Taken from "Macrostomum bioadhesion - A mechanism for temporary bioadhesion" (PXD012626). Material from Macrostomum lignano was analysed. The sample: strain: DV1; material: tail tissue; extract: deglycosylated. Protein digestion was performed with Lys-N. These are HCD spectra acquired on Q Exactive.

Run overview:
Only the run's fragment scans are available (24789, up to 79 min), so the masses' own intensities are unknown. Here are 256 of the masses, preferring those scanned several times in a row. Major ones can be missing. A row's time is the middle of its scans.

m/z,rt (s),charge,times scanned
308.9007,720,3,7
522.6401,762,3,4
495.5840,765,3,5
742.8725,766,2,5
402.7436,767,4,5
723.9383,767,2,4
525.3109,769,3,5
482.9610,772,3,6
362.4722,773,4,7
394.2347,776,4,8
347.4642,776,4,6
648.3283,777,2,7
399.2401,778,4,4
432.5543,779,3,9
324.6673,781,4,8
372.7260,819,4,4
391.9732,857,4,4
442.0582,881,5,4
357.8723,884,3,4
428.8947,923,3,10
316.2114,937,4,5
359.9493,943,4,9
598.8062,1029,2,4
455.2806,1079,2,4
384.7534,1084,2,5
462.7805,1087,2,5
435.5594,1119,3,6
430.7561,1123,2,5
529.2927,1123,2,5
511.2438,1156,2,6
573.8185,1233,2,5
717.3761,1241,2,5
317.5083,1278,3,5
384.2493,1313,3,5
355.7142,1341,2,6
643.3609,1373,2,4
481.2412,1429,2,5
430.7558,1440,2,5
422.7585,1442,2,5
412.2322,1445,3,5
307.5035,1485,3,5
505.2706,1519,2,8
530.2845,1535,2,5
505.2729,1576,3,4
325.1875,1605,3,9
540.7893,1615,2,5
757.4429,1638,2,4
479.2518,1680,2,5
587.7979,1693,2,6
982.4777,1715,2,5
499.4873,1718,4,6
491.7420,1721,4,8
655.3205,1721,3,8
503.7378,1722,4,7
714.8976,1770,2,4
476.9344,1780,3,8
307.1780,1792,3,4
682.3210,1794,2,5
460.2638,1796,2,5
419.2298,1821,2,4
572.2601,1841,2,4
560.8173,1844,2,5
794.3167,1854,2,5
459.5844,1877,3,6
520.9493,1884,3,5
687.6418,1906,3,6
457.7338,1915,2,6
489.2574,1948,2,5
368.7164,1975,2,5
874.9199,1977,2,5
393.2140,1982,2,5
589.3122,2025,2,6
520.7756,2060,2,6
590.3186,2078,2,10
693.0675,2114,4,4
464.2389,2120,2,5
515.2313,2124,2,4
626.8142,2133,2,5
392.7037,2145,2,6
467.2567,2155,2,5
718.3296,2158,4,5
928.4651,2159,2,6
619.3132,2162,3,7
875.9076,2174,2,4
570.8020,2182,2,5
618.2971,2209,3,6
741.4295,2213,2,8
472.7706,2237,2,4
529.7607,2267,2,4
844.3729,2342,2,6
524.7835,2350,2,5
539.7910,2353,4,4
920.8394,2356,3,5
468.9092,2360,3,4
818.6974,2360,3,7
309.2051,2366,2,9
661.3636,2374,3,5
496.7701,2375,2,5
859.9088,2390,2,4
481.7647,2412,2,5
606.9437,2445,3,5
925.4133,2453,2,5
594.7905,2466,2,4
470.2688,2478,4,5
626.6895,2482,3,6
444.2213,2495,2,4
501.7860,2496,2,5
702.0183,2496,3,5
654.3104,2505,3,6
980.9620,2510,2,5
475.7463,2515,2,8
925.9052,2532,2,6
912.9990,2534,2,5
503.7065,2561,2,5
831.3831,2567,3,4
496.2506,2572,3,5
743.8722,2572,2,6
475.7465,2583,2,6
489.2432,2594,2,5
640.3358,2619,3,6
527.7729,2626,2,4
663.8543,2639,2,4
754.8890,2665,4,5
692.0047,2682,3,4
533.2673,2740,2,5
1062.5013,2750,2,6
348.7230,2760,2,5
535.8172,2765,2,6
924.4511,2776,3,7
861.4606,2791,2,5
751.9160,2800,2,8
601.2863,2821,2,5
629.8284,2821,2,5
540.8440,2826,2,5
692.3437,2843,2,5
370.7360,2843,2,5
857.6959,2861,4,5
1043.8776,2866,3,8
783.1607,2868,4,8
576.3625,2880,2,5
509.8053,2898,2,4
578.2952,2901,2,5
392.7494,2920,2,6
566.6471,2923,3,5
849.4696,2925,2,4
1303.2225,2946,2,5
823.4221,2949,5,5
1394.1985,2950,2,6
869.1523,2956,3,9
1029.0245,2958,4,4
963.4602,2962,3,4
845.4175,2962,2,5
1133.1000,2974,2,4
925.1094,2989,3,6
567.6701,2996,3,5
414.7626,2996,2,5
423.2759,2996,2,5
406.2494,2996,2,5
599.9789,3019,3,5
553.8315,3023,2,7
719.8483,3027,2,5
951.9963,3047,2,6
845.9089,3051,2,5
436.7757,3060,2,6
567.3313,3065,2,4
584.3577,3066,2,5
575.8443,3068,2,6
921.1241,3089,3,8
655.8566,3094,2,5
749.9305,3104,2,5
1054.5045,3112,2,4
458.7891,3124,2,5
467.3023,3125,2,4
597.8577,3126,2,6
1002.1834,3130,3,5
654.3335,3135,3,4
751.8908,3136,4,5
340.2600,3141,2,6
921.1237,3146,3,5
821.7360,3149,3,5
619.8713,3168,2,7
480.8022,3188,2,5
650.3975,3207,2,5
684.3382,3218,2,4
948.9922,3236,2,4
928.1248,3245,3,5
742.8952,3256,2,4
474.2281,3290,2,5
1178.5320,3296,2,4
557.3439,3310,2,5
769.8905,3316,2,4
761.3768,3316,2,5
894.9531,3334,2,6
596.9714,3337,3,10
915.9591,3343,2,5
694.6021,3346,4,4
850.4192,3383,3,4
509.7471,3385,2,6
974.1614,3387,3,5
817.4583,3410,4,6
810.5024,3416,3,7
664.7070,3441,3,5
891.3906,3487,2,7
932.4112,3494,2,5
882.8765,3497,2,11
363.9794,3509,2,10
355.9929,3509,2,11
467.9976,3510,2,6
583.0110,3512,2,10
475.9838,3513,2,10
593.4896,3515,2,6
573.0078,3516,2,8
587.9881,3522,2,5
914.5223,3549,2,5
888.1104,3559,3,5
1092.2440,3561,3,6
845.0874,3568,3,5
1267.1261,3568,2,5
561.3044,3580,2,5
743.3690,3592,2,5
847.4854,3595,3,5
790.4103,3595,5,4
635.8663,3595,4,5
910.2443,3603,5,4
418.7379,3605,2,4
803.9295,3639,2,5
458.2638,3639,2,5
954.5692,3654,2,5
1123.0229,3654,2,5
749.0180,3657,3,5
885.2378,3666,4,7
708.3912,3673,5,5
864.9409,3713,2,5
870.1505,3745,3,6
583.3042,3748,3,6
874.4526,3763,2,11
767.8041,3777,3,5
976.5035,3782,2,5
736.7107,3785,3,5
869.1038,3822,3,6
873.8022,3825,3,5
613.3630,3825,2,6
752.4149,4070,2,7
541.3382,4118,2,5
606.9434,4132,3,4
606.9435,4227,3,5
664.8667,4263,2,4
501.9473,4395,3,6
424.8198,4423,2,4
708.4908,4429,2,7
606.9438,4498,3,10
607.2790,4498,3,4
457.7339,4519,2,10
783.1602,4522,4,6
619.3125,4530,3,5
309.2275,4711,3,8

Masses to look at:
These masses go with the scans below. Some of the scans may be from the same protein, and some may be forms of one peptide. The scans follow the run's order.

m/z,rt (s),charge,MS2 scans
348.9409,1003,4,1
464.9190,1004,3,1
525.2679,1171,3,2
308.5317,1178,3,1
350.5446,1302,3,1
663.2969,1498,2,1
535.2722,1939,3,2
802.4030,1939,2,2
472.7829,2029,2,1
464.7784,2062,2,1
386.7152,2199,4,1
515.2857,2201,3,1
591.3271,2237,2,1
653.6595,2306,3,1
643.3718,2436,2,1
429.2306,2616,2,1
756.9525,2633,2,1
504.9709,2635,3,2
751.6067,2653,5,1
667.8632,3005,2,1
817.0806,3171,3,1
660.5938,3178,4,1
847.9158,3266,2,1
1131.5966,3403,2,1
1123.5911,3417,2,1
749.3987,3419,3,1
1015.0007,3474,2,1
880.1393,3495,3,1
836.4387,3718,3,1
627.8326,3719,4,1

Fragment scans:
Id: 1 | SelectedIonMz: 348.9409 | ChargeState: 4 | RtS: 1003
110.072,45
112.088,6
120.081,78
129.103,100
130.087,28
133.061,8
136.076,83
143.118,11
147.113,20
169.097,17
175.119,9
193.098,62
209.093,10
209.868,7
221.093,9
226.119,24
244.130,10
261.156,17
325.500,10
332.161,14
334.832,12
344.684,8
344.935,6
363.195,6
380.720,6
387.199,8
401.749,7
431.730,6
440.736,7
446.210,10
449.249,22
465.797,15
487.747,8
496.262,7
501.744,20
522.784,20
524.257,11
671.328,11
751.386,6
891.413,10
Explained peaks: 147.113 y1 +K, 261.156 y2 +N, 380.720 y6++, 449.249 y7++ +H, 522.784 y8++ +F, 496.262 b4, 129.103 y1-H2O, 130.087 y1-NH3, 244.130 y2-NH3, 440.736 y7-NH3++, 169.097 b2-NH3, 332.161 b3-NH3, 501.744 b8-NH3++, 344.684 parent-NH3++++, 193.098 internal-GY-CO, 221.093 internal-GY, 387.199 internal-RTE, 524.257 internal-HRTE, 110.072 Imm-H, 112.088 Imm-R-NH3, 120.081 Imm-F, 136.076 Imm-Y, 344.935 parent-NH3++++ 13C
Top hit: KGYFHRTEINK
Estimated probability: 99%

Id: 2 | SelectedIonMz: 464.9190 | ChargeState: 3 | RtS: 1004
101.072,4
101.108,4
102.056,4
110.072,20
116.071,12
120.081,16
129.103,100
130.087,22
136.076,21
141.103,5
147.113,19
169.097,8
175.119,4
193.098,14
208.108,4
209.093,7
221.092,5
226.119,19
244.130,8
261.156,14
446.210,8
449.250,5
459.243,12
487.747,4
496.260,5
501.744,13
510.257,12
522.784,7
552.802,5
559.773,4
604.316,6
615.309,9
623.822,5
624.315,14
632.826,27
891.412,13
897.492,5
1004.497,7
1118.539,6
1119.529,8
The same neutral mass as scan 1, at another charge and at about the same time. Recurring here: scan 1's b4, y1, y2, y7++ and y8++.
Explained peaks: 147.113 y1 +K, 261.156 y2 +N, 897.492 y7, 449.250 y7++, 522.784 y8++ +F, 604.316 y9++ +Y, 632.826 y10++ +G, 496.260 b4, 510.257 b8++, 623.822 b10++ +IN, 129.103 y1-H2O, 130.087 y1-NH3, 244.130 y2-NH3, 624.315 y10-NH3++, 169.097 b2-NH3, 615.309 b5-H2O, 501.744 b8-NH3++, 101.108 a1, 459.243 parent-NH3+++, 193.098 internal-GY-CO, 221.092 internal-GY, 102.056 Imm-E, 110.072 Imm-H, 120.081 Imm-F, 136.076 Imm-Y
Top hit: KGYFHRTEINK
Estimated probability: 99%

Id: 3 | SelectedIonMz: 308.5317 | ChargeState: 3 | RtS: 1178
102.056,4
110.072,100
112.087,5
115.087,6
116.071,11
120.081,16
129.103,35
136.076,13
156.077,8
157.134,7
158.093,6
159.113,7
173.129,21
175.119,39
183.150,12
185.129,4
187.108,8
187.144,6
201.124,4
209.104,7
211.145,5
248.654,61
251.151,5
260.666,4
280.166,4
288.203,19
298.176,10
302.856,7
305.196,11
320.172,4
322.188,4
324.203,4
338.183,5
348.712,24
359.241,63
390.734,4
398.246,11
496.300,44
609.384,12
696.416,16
Explained peaks: 175.119 y1 +R, 288.203 y2 +L, 359.241 y3 +A, 496.300 y4 +H, 248.654 y4++, 609.384 y5 +L, 305.196 y5++, 696.416 y6 +S, 348.712 y6++, 398.246 y7++ +V, 158.093 y1-NH3, 211.145 b2-NH3, 298.176 b3-NH3, 302.856 parent-NH3+++, 157.134 internal-AL-CO, 159.113 internal-VS-CO, 173.129 internal-SL-CO, 185.129 internal-AL, 187.108 internal-VS, 201.124 internal-SL, 209.104 internal-HA, 251.151 internal-LH, 320.172 internal-SLH-H2O, 322.188 internal-LHA, 338.183 internal-SLH, 110.072 Imm-H, 112.087 Imm-R-NH3
Top hit: KVSLHALR
Estimated probability: 99%

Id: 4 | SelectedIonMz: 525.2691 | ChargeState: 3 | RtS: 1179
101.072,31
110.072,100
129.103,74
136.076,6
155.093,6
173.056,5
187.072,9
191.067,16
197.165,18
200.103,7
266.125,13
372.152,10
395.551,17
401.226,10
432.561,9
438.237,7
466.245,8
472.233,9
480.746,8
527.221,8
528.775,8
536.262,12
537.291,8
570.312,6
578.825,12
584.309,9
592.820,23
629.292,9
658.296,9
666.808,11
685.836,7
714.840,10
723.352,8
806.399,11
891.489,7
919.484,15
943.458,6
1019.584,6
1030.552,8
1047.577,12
Explained peaks: 191.067 y2 +DG, 527.221 y5 +HQA, 666.808 y12++, 723.352 y13++ +I, 1047.577 b9, 592.820 b10++ +H, 173.056 y2-H2O, 372.152 y4-H2O, 658.296 y12-NH3++, 714.840 y13-NH3++, 466.245 b8-NH3++, 1030.552 b9-NH3, 584.309 b10-NH3++, 1019.584 a9, 187.072 internal-AD, 200.103 internal-QA, 266.125 internal-HQ, 101.072 Imm-Q, 110.072 Imm-H, 136.076 Imm-Y
Top hit: KIYRMGQAVHQADG
Estimated probability: 90%

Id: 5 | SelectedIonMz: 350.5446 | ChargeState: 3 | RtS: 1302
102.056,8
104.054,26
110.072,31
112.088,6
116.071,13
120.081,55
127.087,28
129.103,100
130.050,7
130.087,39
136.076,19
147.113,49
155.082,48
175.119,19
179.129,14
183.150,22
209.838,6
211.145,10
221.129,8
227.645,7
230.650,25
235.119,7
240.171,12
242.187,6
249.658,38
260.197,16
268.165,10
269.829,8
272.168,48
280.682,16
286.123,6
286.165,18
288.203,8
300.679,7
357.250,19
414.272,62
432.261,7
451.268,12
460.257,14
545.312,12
Explained peaks: 147.113 y1 +K, 260.197 y2 +L, 357.250 y3 +P, 179.129 y3++, 414.272 y4 +G, 545.312 y5 +M, 129.103 b2++ +KK, 130.087 y1-NH3, 242.187 y2-H2O, 240.171 b2-NH3, 127.087 internal-GP-CO, 155.082 internal-GP, 183.150 internal-PL-CO, 211.145 internal-PL, 268.165 internal-GPL, 286.123 internal-MGP, 104.054 Imm-M, 120.081 Imm-F
Top hit: KKTFMGPLK
Estimated probability: 99%

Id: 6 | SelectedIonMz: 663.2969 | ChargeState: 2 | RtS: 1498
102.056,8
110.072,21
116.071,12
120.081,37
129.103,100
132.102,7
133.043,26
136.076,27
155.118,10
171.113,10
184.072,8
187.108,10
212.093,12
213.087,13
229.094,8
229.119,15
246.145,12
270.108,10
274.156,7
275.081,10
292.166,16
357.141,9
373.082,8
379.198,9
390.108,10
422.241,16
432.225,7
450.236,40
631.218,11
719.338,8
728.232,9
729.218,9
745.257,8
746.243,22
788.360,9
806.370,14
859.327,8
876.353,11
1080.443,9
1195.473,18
Explained peaks: 132.102 y1 +L, 246.145 y2 +N, 876.353 y8, 292.166 b2 +KY, 379.198 b3 +S, 450.236 b4 +A, 719.338 b7 +PDG, 806.370 b8 +S, 1080.443 b10 +C(cam)N, 229.119 y2-NH3, 859.327 y8-NH3, 274.156 b2-H2O, 432.225 b4-H2O, 788.360 b8-H2O, 422.241 a4, 270.108 internal-PDG, 357.141 internal-PDGS, 631.218 internal-PDGSC(cam)N, 133.043 Imm-C(cam), 136.076 Imm-Y
Top hit: KYSAPDGSC(cam)NNL
Estimated probability: 99%

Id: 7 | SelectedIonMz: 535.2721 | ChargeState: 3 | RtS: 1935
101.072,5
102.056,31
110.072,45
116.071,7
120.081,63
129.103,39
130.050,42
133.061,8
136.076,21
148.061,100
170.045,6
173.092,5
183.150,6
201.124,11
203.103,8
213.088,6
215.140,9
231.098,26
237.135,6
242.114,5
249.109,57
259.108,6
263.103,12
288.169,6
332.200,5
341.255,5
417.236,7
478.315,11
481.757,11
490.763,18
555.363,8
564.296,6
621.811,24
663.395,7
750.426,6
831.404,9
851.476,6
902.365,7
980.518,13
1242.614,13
Explained peaks: 148.061 y1 +E, 249.109 y2 +T, 341.255 b3 +KLV, 478.315 b4 +H, 663.395 b6 +NA, 332.200 b6++, 750.426 b7 +S, 851.476 b8 +T, 980.518 b9 +E, 490.763 b9++, 564.296 b10++ +F, 1242.614 b11 +D, 621.811 b11++, 130.050 y1-H2O, 231.098 y2-H2O, 288.169 b5-NH3++, 417.236 b8-H2O++, 481.757 b9-H2O++, 215.140 internal-LT, 237.135 internal-VH, 263.103 internal-FD, 102.056 Imm-E, 110.072 Imm-H, 120.081 Imm-F
Top hit: KLVHNASTEFDLTE
Estimated probability: 99%

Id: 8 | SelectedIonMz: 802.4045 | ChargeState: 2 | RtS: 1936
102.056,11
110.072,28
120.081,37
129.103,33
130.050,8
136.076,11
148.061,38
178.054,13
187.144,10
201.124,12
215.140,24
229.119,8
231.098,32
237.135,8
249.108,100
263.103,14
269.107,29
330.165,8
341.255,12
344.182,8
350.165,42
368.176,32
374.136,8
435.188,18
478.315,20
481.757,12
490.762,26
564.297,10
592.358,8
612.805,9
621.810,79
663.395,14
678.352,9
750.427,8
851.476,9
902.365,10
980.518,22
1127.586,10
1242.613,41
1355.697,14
Same neutral mass as scan 7, in a different charge state and at about the same time. Recurring here: that scan's b8, b9, b9++, b10++, b11, b11++, y1 and y2.
Explained peaks: 148.061 y1 +E, 249.108 y2 +T, 341.255 b3 +KLV, 478.315 b4 +H, 592.358 b5 +N, 663.395 b6 +A, 750.427 b7 +S, 851.476 b8 +T, 980.518 b9 +E, 490.762 b9++, 1127.586 b10 +F, 564.297 b10++, 1242.613 b11 +D, 621.810 b11++, 1355.697 b12 +L, 678.352 b12++, 130.050 y1-H2O, 231.098 y2-H2O, 344.182 y3-H2O, 481.757 b9-H2O++, 612.805 b11-H2O++, 187.144 internal-LT-CO, 201.124 internal-DL-CO, 215.140 internal-LT, 229.119 internal-DL, 237.135 internal-VH, 263.103 internal-FD, 330.165 internal-DLT, 102.056 Imm-E, 110.072 Imm-H, 120.081 Imm-F
Top hit: KLVHNASTEFDLTE
Estimated probability: 99%

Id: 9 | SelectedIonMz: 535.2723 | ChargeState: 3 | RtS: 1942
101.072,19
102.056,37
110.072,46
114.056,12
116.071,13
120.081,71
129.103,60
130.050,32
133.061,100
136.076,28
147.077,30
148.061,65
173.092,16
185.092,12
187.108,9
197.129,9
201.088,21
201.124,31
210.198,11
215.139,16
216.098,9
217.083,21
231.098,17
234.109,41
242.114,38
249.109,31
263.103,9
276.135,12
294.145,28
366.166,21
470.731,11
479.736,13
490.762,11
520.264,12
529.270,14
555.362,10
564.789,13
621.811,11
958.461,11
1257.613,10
Same precursor as scan 7 and at about the same time. The peaks in common include scan 7's b9++, b11++, y1 and y2.
Explained peaks: 148.061 y1 +E, 249.109 y2 +T, 490.762 b9++, 621.811 b11++ +FD, 130.050 y1-H2O, 231.098 y2-H2O, 529.270 parent-H2O+++, 102.056 Imm-E, 110.072 Imm-H, 120.081 Imm-F
Top hit: KLVHNASTEFDLTE
Estimated probability: 90%

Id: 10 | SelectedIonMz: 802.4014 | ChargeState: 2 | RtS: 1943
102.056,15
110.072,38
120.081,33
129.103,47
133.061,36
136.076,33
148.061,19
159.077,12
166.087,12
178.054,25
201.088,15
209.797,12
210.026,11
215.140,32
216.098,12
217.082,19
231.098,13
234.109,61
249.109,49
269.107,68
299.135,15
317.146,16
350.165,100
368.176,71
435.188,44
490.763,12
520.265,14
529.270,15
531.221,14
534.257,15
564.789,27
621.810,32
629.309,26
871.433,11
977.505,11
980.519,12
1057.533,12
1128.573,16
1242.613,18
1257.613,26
Same precursor as scan 8 and at about the same time. Shared peaks include scan 8's b9, b9++, b11, b11++, y1 and y2.
Explained peaks: 148.061 y1 +E, 249.109 y2 +T, 980.519 b9, 490.763 b9++, 1242.613 b11 +FD, 621.810 b11++, 231.098 y2-H2O, 102.056 Imm-E, 110.072 Imm-H, 120.081 Imm-F
Top hit: KLVHNASTEFDLTE
Estimated probability: 90%

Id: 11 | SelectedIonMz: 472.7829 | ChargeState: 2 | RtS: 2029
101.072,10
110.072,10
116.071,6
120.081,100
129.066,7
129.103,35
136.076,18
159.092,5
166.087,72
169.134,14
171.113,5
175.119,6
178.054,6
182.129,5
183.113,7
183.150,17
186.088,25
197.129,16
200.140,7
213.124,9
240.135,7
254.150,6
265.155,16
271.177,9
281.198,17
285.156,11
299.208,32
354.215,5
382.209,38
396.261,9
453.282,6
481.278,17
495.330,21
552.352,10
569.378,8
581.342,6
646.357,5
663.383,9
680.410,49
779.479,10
Explained peaks: 166.087 y1 +F, 265.155 y2 +V, 646.357 y6, 200.140 b2 +KA, 299.208 b3 +V, 396.261 b4 +P, 495.330 b5 +V, 552.352 b6 +G, 680.410 b7 +Q, 779.479 b8 +V, 182.129 b2-H2O, 183.113 b2-NH3, 281.198 b3-H2O, 663.383 b7-NH3, 169.134 internal-VP-CO, 171.113 internal-AV, 186.088 internal-GQ, 197.129 internal-VP, 254.150 internal-PVG, 285.156 internal-VGQ, 382.209 internal-PVGQ, 481.278 internal-PVGQV, 101.072 Imm-Q, 120.081 Imm-F
Top hit: KAVPVGQVF
Estimated probability: 99%

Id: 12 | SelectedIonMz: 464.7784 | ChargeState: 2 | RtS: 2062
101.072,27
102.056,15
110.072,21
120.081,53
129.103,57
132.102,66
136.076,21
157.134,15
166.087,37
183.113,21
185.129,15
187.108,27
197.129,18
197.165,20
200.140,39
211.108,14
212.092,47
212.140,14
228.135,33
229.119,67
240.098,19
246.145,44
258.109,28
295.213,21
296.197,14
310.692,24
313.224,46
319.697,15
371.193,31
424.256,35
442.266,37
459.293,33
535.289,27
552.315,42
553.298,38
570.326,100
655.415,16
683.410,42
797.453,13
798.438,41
Explained peaks: 132.102 y1 +L, 246.145 y2 +N, 200.140 b2 +KA, 313.224 b3 +I, 442.266 b4 +E, 570.326 b5 +Q, 683.410 b6 +I, 797.453 b7 +N, 228.135 y2-H2O, 229.119 y2-NH3, 183.113 b2-NH3, 295.213 b3-H2O, 296.197 b3-NH3, 424.256 b4-H2O, 552.315 b5-H2O, 553.298 b5-NH3, 655.415 a6, 157.134 internal-AI-CO, 185.129 internal-AI, 240.098 internal-EQ-H2O, 258.109 internal-EQ, 371.193 internal-IEQ, 101.072 Imm-Q, 102.056 Imm-E
Top hit: KAIEQINL
Estimated probability: 99%

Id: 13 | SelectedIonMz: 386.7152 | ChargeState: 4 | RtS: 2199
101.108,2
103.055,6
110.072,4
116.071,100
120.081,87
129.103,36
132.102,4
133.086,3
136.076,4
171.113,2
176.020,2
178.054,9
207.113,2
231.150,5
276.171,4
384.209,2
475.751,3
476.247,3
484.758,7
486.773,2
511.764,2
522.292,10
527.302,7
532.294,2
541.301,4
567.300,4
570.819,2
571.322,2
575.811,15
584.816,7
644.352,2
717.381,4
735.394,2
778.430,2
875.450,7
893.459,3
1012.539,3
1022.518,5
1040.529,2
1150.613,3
Explained peaks: 116.071 y1 +P, 276.171 b2 +KF, 484.758 b9++, 541.301 b10++ +L, 584.816 b11++ +S, 475.751 b9-H2O++, 476.247 b9-NH3++, 532.294 b10-H2O++, 1150.613 b11-H2O, 575.811 b11-H2O++, 101.108 a1, 110.072 Imm-H, 120.081 Imm-F
Top hit: KFSAPRHGSLSFLP
Estimated probability: 90%

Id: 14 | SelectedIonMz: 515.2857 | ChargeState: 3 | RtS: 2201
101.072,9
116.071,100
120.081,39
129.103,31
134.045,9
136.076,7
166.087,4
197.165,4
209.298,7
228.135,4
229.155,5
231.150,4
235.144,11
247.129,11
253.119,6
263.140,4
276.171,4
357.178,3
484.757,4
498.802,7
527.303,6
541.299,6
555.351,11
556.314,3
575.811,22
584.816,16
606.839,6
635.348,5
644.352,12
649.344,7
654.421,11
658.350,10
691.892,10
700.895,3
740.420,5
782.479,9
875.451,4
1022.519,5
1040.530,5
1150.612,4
Same neutral mass as scan 13, at another charge and at about the same time. Shared peaks include that scan's b2, b9++, b10++, b11++ and y1.
Explained peaks: 116.071 y1 +P, 229.155 y2 +L, 276.171 b2 +KF, 484.757 b9++, 541.299 b10++ +L, 584.816 b11++ +S, 658.350 b12++ +F, 1150.612 b11-H2O, 575.811 b11-H2O++, 649.344 b12-H2O++, 120.081 Imm-F
Top hit: KFSAPRHGSLSFLP
Estimated probability: 90%

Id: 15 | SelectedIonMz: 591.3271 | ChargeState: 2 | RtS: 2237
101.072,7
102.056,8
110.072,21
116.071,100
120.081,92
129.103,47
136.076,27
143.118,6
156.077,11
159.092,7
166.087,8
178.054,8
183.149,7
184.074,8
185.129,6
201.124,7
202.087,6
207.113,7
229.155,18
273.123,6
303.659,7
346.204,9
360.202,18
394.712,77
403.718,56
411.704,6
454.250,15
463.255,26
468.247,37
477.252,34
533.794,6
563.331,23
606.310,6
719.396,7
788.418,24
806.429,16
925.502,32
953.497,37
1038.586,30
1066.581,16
Compared with scan 13, this peptide measures about 362.19 Da lighter. Recurring here: scan 13's y1. Shifted by that mass, divided by the ion's charge: scan 13's b9++ to 303.659 (b6++ here), b10++ to 360.202 (b7++ here), b11++ to 403.718 (b8++ here).
Explained peaks: 116.071 y1 +P, 229.155 y2 +L, 463.255 y4 +SF, 606.310 b6, 303.659 b6++, 719.396 b7 +L, 360.202 b7++, 806.429 b8 +S, 403.718 b8++, 953.497 b9 +F, 477.252 b9++, 1066.581 b10 +L, 533.794 b10++, 788.418 b8-H2O, 394.712 b8-H2O++, 468.247 b9-H2O++, 925.502 a9, 1038.586 a10, 201.124 internal-SL, 110.072 Imm-H, 120.081 Imm-F
Top hit: APRHGSLSFLP
Estimated probability: 99%

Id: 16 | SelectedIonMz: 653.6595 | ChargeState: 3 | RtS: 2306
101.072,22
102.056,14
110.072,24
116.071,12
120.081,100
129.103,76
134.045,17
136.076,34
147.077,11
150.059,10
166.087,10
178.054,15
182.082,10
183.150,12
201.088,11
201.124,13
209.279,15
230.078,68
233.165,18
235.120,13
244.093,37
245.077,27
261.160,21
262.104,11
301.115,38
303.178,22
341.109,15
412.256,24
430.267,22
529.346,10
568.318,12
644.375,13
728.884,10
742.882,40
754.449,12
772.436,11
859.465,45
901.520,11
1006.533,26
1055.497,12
Explained peaks: 134.045 y1 +D, 262.104 y2 +Q, 430.267 b4, 754.449 b8, 901.520 b9 +F, 568.318 b11++ +PH, 742.882 b14++ +YGE, 244.093 y2-H2O, 245.077 y2-NH3, 412.256 b4-H2O, 201.124 internal-SI, 235.120 internal-PH, 101.072 Imm-Q, 102.056 Imm-E, 110.072 Imm-H, 120.081 Imm-F, 136.076 Imm-Y
Top hit: KSITPLGGFPHYGEVNQD
Estimated probability: 90%

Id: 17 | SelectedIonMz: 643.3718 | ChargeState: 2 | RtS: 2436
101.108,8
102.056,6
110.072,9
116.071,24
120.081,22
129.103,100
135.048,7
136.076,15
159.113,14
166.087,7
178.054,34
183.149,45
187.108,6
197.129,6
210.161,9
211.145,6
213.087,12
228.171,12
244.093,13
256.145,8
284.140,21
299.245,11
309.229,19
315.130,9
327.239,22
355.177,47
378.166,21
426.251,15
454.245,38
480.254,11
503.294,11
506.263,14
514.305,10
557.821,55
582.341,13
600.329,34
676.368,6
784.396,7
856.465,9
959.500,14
Explained peaks: 166.087 y1 +F, 378.166 y3 +PD, 506.263 y4 +K, 676.368 y6 +AV, 959.500 y8 +PW, 480.254 y8++, 228.171 b2 +KV, 327.239 b3 +V, 210.161 b2-H2O, 211.145 b2-NH3, 309.229 b3-H2O, 101.108 a1, 299.245 a3, 355.177 internal-PWA, 454.245 internal-VPWA, 582.341 internal-PWAVK, 120.081 Imm-F
Top hit: KVVPWAVKPDF
Estimated probability: 99%

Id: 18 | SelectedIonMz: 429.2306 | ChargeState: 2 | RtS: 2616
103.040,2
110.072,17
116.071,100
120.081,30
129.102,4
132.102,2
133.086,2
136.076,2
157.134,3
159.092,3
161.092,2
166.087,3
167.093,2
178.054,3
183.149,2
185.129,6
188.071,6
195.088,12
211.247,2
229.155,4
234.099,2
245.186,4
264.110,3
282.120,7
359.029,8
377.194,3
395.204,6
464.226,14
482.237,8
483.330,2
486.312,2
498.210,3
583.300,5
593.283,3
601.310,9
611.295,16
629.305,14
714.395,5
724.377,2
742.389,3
Against scan 15, this peptide measures about 324.19 Da lighter. Shared peaks include scan 15's y1 and y2. Shifted by that mass: scan 15's b6 to 282.120 (b3 here), b7 to 395.204 (b4 here), b8 to 482.237 (b5 here), b9 to 629.305 (b6 here), b10 to 742.389 (b7 here).
Explained peaks: 116.071 y1 +P, 229.155 y2 +L, 195.088 b2 +HG, 282.120 b3 +S, 395.204 b4 +L, 482.237 b5 +S, 629.305 b6 +F, 742.389 b7 +L, 264.110 b3-H2O, 377.194 b4-H2O, 464.226 b5-H2O, 611.295 b6-H2O, 724.377 b7-H2O, 167.093 a2, 601.310 a6, 714.395 a7, 110.072 Imm-H, 120.081 Imm-F
Top hit: HGSLSFLP
Estimated probability: 99%

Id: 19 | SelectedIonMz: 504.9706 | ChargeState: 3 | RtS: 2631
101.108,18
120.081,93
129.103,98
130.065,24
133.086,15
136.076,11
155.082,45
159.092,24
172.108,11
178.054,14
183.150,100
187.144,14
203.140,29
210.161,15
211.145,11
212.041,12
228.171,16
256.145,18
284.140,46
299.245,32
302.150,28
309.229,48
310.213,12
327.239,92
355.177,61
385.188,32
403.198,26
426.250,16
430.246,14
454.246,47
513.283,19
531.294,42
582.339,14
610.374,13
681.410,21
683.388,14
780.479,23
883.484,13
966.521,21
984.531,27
Explained peaks: 203.140 y2 +IA, 228.171 b2 +KV, 327.239 b3 +V, 610.374 b5 +PW, 681.410 b6 +A, 780.479 b7 +V, 210.161 b2-H2O, 211.145 b2-NH3, 309.229 b3-H2O, 310.213 b3-NH3, 101.108 a1, 299.245 a3, 302.150 internal-PGF, 355.177 internal-PWA, 403.198 internal-PGFT, 430.246 internal-KPGF, 454.246 internal-VPWA, 582.339 internal-PWAVK, 120.081 Imm-F, 159.092 Imm-W
Top hit: KVVPWAVKPGFTIA
Estimated probability: 90%

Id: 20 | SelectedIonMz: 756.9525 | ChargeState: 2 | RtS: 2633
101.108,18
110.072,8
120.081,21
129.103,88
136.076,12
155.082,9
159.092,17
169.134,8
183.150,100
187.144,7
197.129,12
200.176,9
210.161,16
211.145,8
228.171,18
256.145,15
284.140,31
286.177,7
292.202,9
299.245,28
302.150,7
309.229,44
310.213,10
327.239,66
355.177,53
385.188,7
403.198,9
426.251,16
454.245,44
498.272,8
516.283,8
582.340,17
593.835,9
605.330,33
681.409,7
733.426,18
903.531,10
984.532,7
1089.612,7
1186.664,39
Same neutral mass as scan 19, in a different charge state and at about the same time. The peaks in common include that scan's b2, b3 and b6.
Explained peaks: 605.330 y6, 733.426 y7 +K, 903.531 y9 +AV, 1089.612 y10 +W, 1186.664 y11 +P, 593.835 y11++, 228.171 b2 +KV, 327.239 b3 +V, 681.409 b6 +PWA, 286.177 y3-H2O, 210.161 b2-H2O, 211.145 b2-NH3, 309.229 b3-H2O, 310.213 b3-NH3, 101.108 a1, 200.176 a2, 299.245 a3, 155.082 internal-PG, 169.134 internal-VP-CO, 197.129 internal-VP, 256.145 internal-PW-CO, 284.140 internal-PW, 302.150 internal-PGF, 355.177 internal-PWA, 403.198 internal-PGFT, 454.245 internal-VPWA, 516.283 internal-PGFTI, 582.340 internal-PWAVK, 120.081 Imm-F, 159.092 Imm-W
Top hit: KVVPWAVKPGFTIA
Estimated probability: 99%

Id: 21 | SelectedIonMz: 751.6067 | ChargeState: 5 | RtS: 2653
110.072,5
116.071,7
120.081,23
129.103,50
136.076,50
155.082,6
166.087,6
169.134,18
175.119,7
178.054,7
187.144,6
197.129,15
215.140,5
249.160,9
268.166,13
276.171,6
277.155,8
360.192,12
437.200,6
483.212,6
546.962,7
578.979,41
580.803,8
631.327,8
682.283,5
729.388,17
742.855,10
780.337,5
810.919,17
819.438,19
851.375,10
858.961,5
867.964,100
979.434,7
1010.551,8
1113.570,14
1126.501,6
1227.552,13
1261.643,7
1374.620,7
Explained peaks: 175.119 y1 +R, 1113.570 y9, 819.438 y14++, 867.964 y15++ +P, 578.979 y15+++, 1010.551 y18++ +ATL, 580.803 b11++, 1261.643 b12 +T, 631.327 b12++, 729.388 b14++ +PV, 810.919 b15++ +Y, 155.082 internal-GP, 169.134 internal-PV-CO, 187.144 internal-TI-CO, 197.129 internal-PV, 215.140 internal-TI, 249.160 internal-IY-CO, 268.166 internal-PGI, 277.155 internal-IY, 360.192 internal-PVY, 110.072 Imm-H, 136.076 Imm-Y
Top hit: KGPKTIYEGADTPVYLATLPPGIKEPIGEHLYER isolated at M+1
Estimated probability: 90%

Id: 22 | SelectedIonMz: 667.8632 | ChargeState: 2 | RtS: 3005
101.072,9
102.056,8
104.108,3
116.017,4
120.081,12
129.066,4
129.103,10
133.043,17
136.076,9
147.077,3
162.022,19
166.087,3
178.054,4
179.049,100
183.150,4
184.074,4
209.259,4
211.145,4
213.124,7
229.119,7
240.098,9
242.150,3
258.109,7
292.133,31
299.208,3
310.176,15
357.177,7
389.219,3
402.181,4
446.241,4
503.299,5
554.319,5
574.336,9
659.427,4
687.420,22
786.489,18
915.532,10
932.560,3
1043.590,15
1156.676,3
Explained peaks: 179.049 y1 +C(cam), 292.133 y2 +L, 299.208 b3 +KGI, 503.299 b5 +GF, 574.336 b6 +A, 687.420 b7 +I, 786.489 b8 +V, 915.532 b9 +E, 1043.590 b10 +Q, 1156.676 b11 +L, 402.181 y3-H2O, 659.427 a7, 229.119 internal-VE, 240.098 internal-EQ-H2O, 242.150 internal-QL, 258.109 internal-EQ, 357.177 internal-VEQ, 389.219 internal-IGFA, 101.072 Imm-Q, 102.056 Imm-E, 120.081 Imm-F, 133.043 Imm-C(cam)
Top hit: KGIGFAIVEQLC(cam)
Estimated probability: 99%

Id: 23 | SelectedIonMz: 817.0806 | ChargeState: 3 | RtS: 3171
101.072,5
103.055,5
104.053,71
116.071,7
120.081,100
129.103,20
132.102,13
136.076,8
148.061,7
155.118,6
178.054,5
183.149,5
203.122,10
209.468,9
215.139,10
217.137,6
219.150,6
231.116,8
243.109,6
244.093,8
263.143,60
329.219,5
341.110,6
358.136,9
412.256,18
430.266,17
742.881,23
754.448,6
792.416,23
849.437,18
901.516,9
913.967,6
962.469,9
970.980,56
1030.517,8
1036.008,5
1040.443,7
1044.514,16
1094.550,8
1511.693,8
Relative to scan 16, the neutral mass is about 490.26 Da heavier. The peaks in common include that scan's b4, b8, b9 and b14++.
Explained peaks: 132.102 y1 +I, 263.143 y2 +M, 329.219 b3 +KSI, 430.266 b4 +T, 754.448 b8, 901.516 b9 +F, 742.881 b14++, 792.416 b15++ +V, 849.437 b16++ +N, 970.980 b18++ +QD, 1044.514 b19++ +F, 412.256 b4-H2O, 962.469 b18-NH3++, 1036.008 b19-NH3++, 203.122 internal-VM-CO, 215.139 internal-IT, 231.116 internal-VM, 243.109 internal-NQ, 244.093 internal-QD, 358.136 internal-NQD, 101.072 Imm-Q, 104.053 Imm-M, 120.081 Imm-F, 136.076 Imm-Y
Top hit: KSITPLGGFPHYGEVNQDFVMI
Estimated probability: 99%

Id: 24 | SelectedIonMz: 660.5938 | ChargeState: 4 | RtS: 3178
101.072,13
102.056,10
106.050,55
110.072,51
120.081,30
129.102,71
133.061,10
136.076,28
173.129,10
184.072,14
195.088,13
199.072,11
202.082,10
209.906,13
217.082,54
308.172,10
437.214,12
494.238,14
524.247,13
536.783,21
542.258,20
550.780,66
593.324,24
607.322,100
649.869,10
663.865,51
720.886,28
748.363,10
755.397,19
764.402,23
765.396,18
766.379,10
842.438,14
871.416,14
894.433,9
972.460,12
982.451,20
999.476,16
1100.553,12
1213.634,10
Explained peaks: 106.050 y1 +S, 542.258 y5, 871.416 y8 +DTL, 999.476 y9 +Q, 494.238 b9++, 1100.553 b10 +I, 550.780 b10++, 1213.634 b11 +L, 607.322 b11++, 663.865 b12++ +I, 720.886 b13++ +N, 764.402 b14++ +S, 217.082 y2-H2O, 524.247 y5-H2O, 982.451 y9-NH3, 755.397 b14-H2O++, 184.072 internal-NS-H2O, 195.088 internal-HG, 202.082 internal-NS, 308.172 internal-LHG, 437.214 internal-HGIE, 101.072 Imm-Q, 102.056 Imm-E, 110.072 Imm-H
Top hit: KLAGDDRC(cam)AILINSLQDTLHGIES
Estimated probability: 90%

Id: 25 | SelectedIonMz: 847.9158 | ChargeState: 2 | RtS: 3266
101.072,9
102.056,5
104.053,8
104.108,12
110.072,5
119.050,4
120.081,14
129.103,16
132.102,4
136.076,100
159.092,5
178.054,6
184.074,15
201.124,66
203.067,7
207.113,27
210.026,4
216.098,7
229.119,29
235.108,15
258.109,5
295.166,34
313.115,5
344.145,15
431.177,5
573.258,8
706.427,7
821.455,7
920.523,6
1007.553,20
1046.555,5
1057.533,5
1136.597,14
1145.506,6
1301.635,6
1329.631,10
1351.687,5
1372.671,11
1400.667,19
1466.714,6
Explained peaks: 132.102 y1 +L, 295.166 y2 +Y, 706.427 y6, 821.455 y7 +D, 920.523 y8 +V, 1007.553 y9 +S, 1136.597 y10 +E, 1351.687 y12 +SQ, 1466.714 y13 +D, 229.119 b2 +DI, 344.145 b3 +D, 431.177 b4 +S, 1145.506 b10, 573.258 b10++, 1329.631 b12 +LA, 1400.667 b13 +A, 201.124 a2, 1301.635 a12, 1372.671 a13, 203.067 internal-DS, 207.113 internal-AY-CO, 216.098 internal-SQ, 235.108 internal-AY, 258.109 internal-QE, 101.072 Imm-Q, 102.056 Imm-E, 136.076 Imm-Y
Top hit: DIDSQESVDRLAAYL
Estimated probability: 99%

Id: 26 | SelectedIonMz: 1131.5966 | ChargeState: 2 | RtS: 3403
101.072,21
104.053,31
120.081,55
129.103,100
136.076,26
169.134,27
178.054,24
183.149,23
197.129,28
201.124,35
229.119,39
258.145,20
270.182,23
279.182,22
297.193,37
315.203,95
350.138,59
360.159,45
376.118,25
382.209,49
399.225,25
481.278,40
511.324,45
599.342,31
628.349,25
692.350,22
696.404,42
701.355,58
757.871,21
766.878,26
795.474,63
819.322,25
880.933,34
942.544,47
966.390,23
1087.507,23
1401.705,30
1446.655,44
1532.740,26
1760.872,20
Explained peaks: 315.203 b3 +KSV, 511.324 b5 +PV, 696.404 b7 +GQ, 795.474 b8 +V, 942.544 b9 +F, 1401.705 b13, 701.355 b13++, 1532.740 b14 +M, 766.878 b14++, 1760.872 b16 +ID, 880.933 b16++, 201.124 y2-H2O, 258.145 y3-H2O, 599.342 y6-H2O, 297.193 b3-H2O, 692.350 b13-H2O++, 757.871 b14-H2O++, 169.134 internal-VP-CO, 197.129 internal-VP, 229.119 internal-ID, 270.182 internal-IGV, 360.159 internal-MID, 376.118 internal-DEM, 382.209 internal-PVGQ, 399.225 internal-DIIG, 481.278 internal-PVGQV, 628.349 internal-PVGQVF, 101.072 Imm-Q, 104.053 Imm-M, 120.081 Imm-F
Top hit: KSVPVGQVFSQDEMIDIIGVT
Estimated probability: 90%

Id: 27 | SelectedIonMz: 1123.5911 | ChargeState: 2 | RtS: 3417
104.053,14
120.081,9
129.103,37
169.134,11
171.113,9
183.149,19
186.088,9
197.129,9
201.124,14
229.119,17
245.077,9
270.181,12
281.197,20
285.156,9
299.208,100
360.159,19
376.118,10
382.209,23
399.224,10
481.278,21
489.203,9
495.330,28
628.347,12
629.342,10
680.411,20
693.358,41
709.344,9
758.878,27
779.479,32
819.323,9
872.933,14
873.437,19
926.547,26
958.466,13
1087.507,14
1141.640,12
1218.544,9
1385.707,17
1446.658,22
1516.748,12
Compared with scan 11, the neutral mass is about 1301.62 Da heavier. The peaks in common include scan 11's b3, b5, b7 and b8.
Explained peaks: 299.208 b3 +KAV, 495.330 b5 +PV, 680.411 b7 +GQ, 779.479 b8 +V, 926.547 b9 +F, 1141.640 b11 +SQ, 1385.707 b13 +DE, 693.358 b13++, 1516.748 b14 +M, 758.878 b14++, 872.933 b16++ +ID, 201.124 y2-H2O, 281.197 b3-H2O, 169.134 internal-VP-CO, 171.113 internal-AV, 186.088 internal-GQ, 197.129 internal-VP, 229.119 internal-ID, 245.077 internal-DE, 270.181 internal-IGV, 285.156 internal-VGQ, 360.159 internal-MID, 376.118 internal-DEM, 382.209 internal-PVGQ, 399.224 internal-DIIG, 481.278 internal-PVGQV, 489.203 internal-DEMI, 628.347 internal-PVGQVF, 104.053 Imm-M, 120.081 Imm-F, 873.437 b16++ 13C
Top hit: KAVPVGQVFSQDEMIDIIGVT
Estimated probability: 90%

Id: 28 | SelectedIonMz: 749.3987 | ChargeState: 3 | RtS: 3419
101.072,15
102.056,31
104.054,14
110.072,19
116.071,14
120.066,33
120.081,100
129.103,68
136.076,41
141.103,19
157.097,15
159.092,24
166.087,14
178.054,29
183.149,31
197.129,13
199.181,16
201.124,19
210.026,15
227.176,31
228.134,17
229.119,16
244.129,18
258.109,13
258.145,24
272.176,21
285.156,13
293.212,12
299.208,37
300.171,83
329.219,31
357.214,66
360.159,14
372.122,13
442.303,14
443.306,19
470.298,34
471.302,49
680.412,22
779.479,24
The same neutral mass as scan 27, in a different charge state and at about the same time. The peaks in common include scan 27's b3, b7 and b8.
Explained peaks: 120.066 y1 +T, 299.208 b3 +KAV, 680.412 b7, 779.479 b8 +V, 102.056 y1-H2O, 201.124 y2-H2O, 258.145 y3-H2O, 141.103 b3-H2O++, 285.156 internal-VGQ, 360.159 internal-MID, 101.072 Imm-Q, 104.054 Imm-M, 120.081 Imm-F
Top hit: KAVPVGQVFSQDEMIDIIGVT
Estimated probability: 60%

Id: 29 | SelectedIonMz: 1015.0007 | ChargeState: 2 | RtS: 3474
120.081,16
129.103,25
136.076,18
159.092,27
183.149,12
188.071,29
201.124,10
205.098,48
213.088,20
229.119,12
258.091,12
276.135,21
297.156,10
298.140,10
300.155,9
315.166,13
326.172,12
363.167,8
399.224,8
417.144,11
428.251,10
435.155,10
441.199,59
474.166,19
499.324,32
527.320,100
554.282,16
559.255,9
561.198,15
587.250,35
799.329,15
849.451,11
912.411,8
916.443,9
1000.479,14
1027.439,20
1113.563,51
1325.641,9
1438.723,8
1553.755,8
Explained peaks: 205.098 y1 +W, 276.135 y2 +A, 363.167 y3 +S, 916.443 y8, 315.166 b3 +KAD, 428.251 b4 +L, 527.320 b5 +V, 1000.479 b9, 1113.563 b10 +L, 1325.641 b12 +PD, 1438.723 b13 +I, 1553.755 b14 +D, 297.156 b3-H2O, 298.140 b3-NH3, 499.324 a5, 201.124 internal-LS, 213.088 internal-PD, 229.119 internal-DL, 258.091 internal-PC(cam), 300.155 internal-ADL, 326.172 internal-LPD, 399.224 internal-ADLV, 441.199 internal-PDID, 474.166 internal-PC(cam)SE, 554.282 internal-PDIDL, 587.250 internal-PC(cam)SEL, 159.092 Imm-W
Top hit: KADLVPC(cam)SELPDIDLSAW
Estimated probability: 99%

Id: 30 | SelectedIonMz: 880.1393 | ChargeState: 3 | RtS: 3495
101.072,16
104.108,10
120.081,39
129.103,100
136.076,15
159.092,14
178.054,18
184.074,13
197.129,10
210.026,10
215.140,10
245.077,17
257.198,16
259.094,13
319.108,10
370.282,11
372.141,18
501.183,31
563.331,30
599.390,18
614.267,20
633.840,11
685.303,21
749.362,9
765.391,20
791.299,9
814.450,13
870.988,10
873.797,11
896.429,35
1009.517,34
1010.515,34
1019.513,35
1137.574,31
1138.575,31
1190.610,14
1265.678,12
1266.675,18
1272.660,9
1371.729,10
Explained peaks: 563.331 y5, 765.391 y7 +SD, 896.429 y8 +M, 1009.517 y9 +L, 1138.575 y10 +Q(deam), 1266.675 y11 +K, 633.840 y11++, 1019.513 y18++, 1190.610 y21++ +LTQ, 257.198 b2 +KK, 129.103 b2++, 370.282 b3 +L, 599.390 b5 +TQ, 814.450 b14++, 870.988 b15++ +L, 1010.515 y18-H2O++, 1265.678 b22-NH3++, 873.797 parent-NH3+++, 197.129 internal-LT-H2O, 215.140 internal-LT, 245.077 internal-DE, 101.072 Imm-Q, 120.081 Imm-F
Top hit: KKLTQPMSLDEVKQ(deam)LMSDFVARA isolated at M+2
Estimated probability: 55%
Close rivals: KKLTQ(deam)PMSLDEVKQLMSDFVARA isolated at M+2 - 30%

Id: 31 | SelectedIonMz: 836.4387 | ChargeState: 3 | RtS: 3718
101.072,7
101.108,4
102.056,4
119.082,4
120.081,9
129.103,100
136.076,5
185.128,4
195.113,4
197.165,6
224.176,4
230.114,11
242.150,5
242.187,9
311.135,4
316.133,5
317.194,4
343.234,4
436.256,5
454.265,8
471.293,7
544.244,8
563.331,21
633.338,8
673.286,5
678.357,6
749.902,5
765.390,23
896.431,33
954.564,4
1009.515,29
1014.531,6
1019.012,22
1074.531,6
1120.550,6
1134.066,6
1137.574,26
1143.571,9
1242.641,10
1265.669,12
Explained peaks: 317.194 y3 +ARA, 563.331 y5 +FV, 678.357 y6 +D, 765.390 y7 +S, 896.431 y8 +M, 1009.515 y9 +L, 1137.574 y10 +Q, 1265.669 y11 +K, 633.338 y11++, 1019.012 y18++, 242.187 b2 +KL, 343.234 b3 +T, 471.293 b4 +Q, 1014.531 b9, 1143.571 b10 +E, 1242.641 b11 +V, 749.902 b13++ +KQ, 1120.550 y10-NH3, 1074.531 y19-NH3++, 224.176 b2-H2O, 454.265 b4-NH3, 101.108 a1, 230.114 internal-TQ, 242.150 internal-QL, 316.133 internal-PMS, 544.244 internal-PMSLD, 673.286 internal-PMSLDE, 101.072 Imm-Q, 102.056 Imm-E, 120.081 Imm-F
Top hit: KLTQPMSLDEVKQLMSDFVARA
Estimated probability: 99%

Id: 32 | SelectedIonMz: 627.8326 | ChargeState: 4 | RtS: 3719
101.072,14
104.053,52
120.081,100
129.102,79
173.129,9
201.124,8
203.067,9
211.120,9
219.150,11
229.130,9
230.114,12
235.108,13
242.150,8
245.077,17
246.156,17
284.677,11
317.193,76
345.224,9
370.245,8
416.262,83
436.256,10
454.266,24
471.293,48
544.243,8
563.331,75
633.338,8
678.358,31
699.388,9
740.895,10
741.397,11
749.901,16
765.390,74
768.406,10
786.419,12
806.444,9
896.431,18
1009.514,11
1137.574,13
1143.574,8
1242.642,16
Explained peaks: 246.156 y2 +RA, 317.193 y3 +A, 416.262 y4 +V, 563.331 y5 +F, 678.358 y6 +D, 765.390 y7 +S, 896.431 y8 +M, 1009.514 y9 +L, 1137.574 y10 +Q, 633.338 y11++ +K, 471.293 b4, 284.677 b5++ +P, 699.388 b6 +M, 786.419 b7 +S, 1143.574 b10 +LDE, 1242.642 b11 +V, 749.901 b13++ +KQ, 806.444 b14++ +L, 229.130 y2-NH3, 454.266 b4-NH3, 768.406 b7-H2O, 740.895 b13-H2O++, 173.129 internal-SL-CO, 201.124 internal-SL, 203.067 internal-SD, 230.114 internal-TQ, 242.150 internal-QL, 245.077 internal-DE, 370.245 internal-KQL, 544.243 internal-PMSLD, 101.072 Imm-Q, 104.053 Imm-M, 120.081 Imm-F, 741.397 b13-H2O++ 13C
Top hit: KLTQPMSLDEVKQLMSDFVARA isolated at M+1
Estimated probability: 99%

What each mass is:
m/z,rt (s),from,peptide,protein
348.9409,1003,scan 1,KGYFHRTEINK,60S ribosomal protein L3 (A0A267G8I1)
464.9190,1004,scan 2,KGYFHRTEINK,60S ribosomal protein L3 (A0A267G8I1)
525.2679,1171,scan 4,KIYRMGQAVHQADG,60S ribosomal protein L3 (A0A267G8I1)
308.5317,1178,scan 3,KVSLHALR,Ig-like domain-containing protein (A0A1I8G8W8)
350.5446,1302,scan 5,KKTFMGPLK,60S ribosomal protein L3 (A0A267G8I1)
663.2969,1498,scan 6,KYSAPDGSC(cam)NNL,Ig-like domain-containing protein (A0A1I8G8W8)
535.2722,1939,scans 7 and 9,KLVHNASTEFDLTE,60S ribosomal protein L3 (A0A267G8I1)
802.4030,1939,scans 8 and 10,KLVHNASTEFDLTE,60S ribosomal protein L3 (A0A267G8I1)
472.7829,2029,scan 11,KAVPVGQVF,60S ribosomal protein L3 (A0A267G8I1)
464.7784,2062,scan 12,KAIEQINL,60S ribosomal protein L3 (A0A267G8I1)
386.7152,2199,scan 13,KFSAPRHGSLSFLP,60S ribosomal protein L3 (A0A267G8I1)
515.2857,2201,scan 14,KFSAPRHGSLSFLP,60S ribosomal protein L3 (A0A267G8I1)
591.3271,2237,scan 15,APRHGSLSFLP,60S ribosomal protein L3 (A0A267G8I1)
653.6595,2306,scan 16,KSITPLGGFPHYGEVNQD,60S ribosomal protein L3 (A0A267G8I1)
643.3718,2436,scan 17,KVVPWAVKPDF,carbonyl reductase (NADPH) (A0A1I8HMV1)
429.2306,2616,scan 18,HGSLSFLP,60S ribosomal protein L3 (A0A267G8I1)
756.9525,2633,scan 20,KVVPWAVKPGFTIA,carbonyl reductase (NADPH) (A0A1I8HMV1)
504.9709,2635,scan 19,KVVPWAVKPGFTIA,carbonyl reductase (NADPH) (A0A1I8HMV1)
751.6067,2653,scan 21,KGPKTIYEGADTPVYLATLPPGIKEPIGEHLYER isolated at M+1,carbonyl reductase (NADPH) (A0A1I8HMV1)
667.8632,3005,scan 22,KGIGFAIVEQLC(cam),carbonyl reductase (NADPH) (A0A1I8HMV1)
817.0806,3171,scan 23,KSITPLGGFPHYGEVNQDFVMI,60S ribosomal protein L3 (A0A267G8I1)
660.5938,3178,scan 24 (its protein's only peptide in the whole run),KLAGDDRC(cam)AILINSLQDTLHGIES,Cleavage and polyadenylation specificity factor subunit 6 (A0A267E667) (rests on one peptide)
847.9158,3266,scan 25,DIDSQESVDRLAAYL,carbonyl reductase (NADPH) (A0A1I8HMV1)
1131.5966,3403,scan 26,KSVPVGQVFSQDEMIDIIGVT,a variant or close relative of 60S ribosomal protein L3 (A0A267G8I1)
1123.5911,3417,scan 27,KAVPVGQVFSQDEMIDIIGVT,60S ribosomal protein L3 (A0A267G8I1)
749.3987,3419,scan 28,KAVPVGQVFSQDEMIDIIGVT (uncertain),"60S ribosomal protein L3 (A0A267G8I1), if the peptide is right"
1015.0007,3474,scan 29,KADLVPC(cam)SELPDIDLSAW,Ig-like domain-containing protein (A0A1I8G8W8)
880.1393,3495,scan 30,KKLTQPMSLDEVKQ(deam)LMSDFVARA isolated at M+2 (uncertain),carbonyl reductase (NADPH) (A0A1I8HMV1)
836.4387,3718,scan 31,KLTQPMSLDEVKQLMSDFVARA,carbonyl reductase (NADPH) (A0A1I8HMV1)
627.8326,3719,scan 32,KLTQPMSLDEVKQLMSDFVARA isolated at M+1,carbonyl reductase (NADPH) (A0A1I8HMV1)

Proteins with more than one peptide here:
- Scans 1, 2, 4, 5, 7, 8, 9, 10, 11, 12, 13, 14, 15, 16, 18, 23, 26 and 27: 13 peptides of 60S ribosomal protein L3 (BOX15_Mlig033452g2, A0A267G8I1) or of its close relatives. Scan 28 may belong here too.
- Scans 3, 6 and 29: 3 peptides of Ig-like domain-containing protein (A0A1I8G8W8). These scans cover residues 364-375, 421-428 and 917-934 of its 966 residues.
- Scans 17, 19, 20, 21, 22, 25, 30, 31 and 32: 7 peptides of carbonyl reductase (NADPH) (A0A1I8HMV1). These scans cover residues 65-79, 158-180, 236-280, 299-310 and 554-567 of its 567 residues.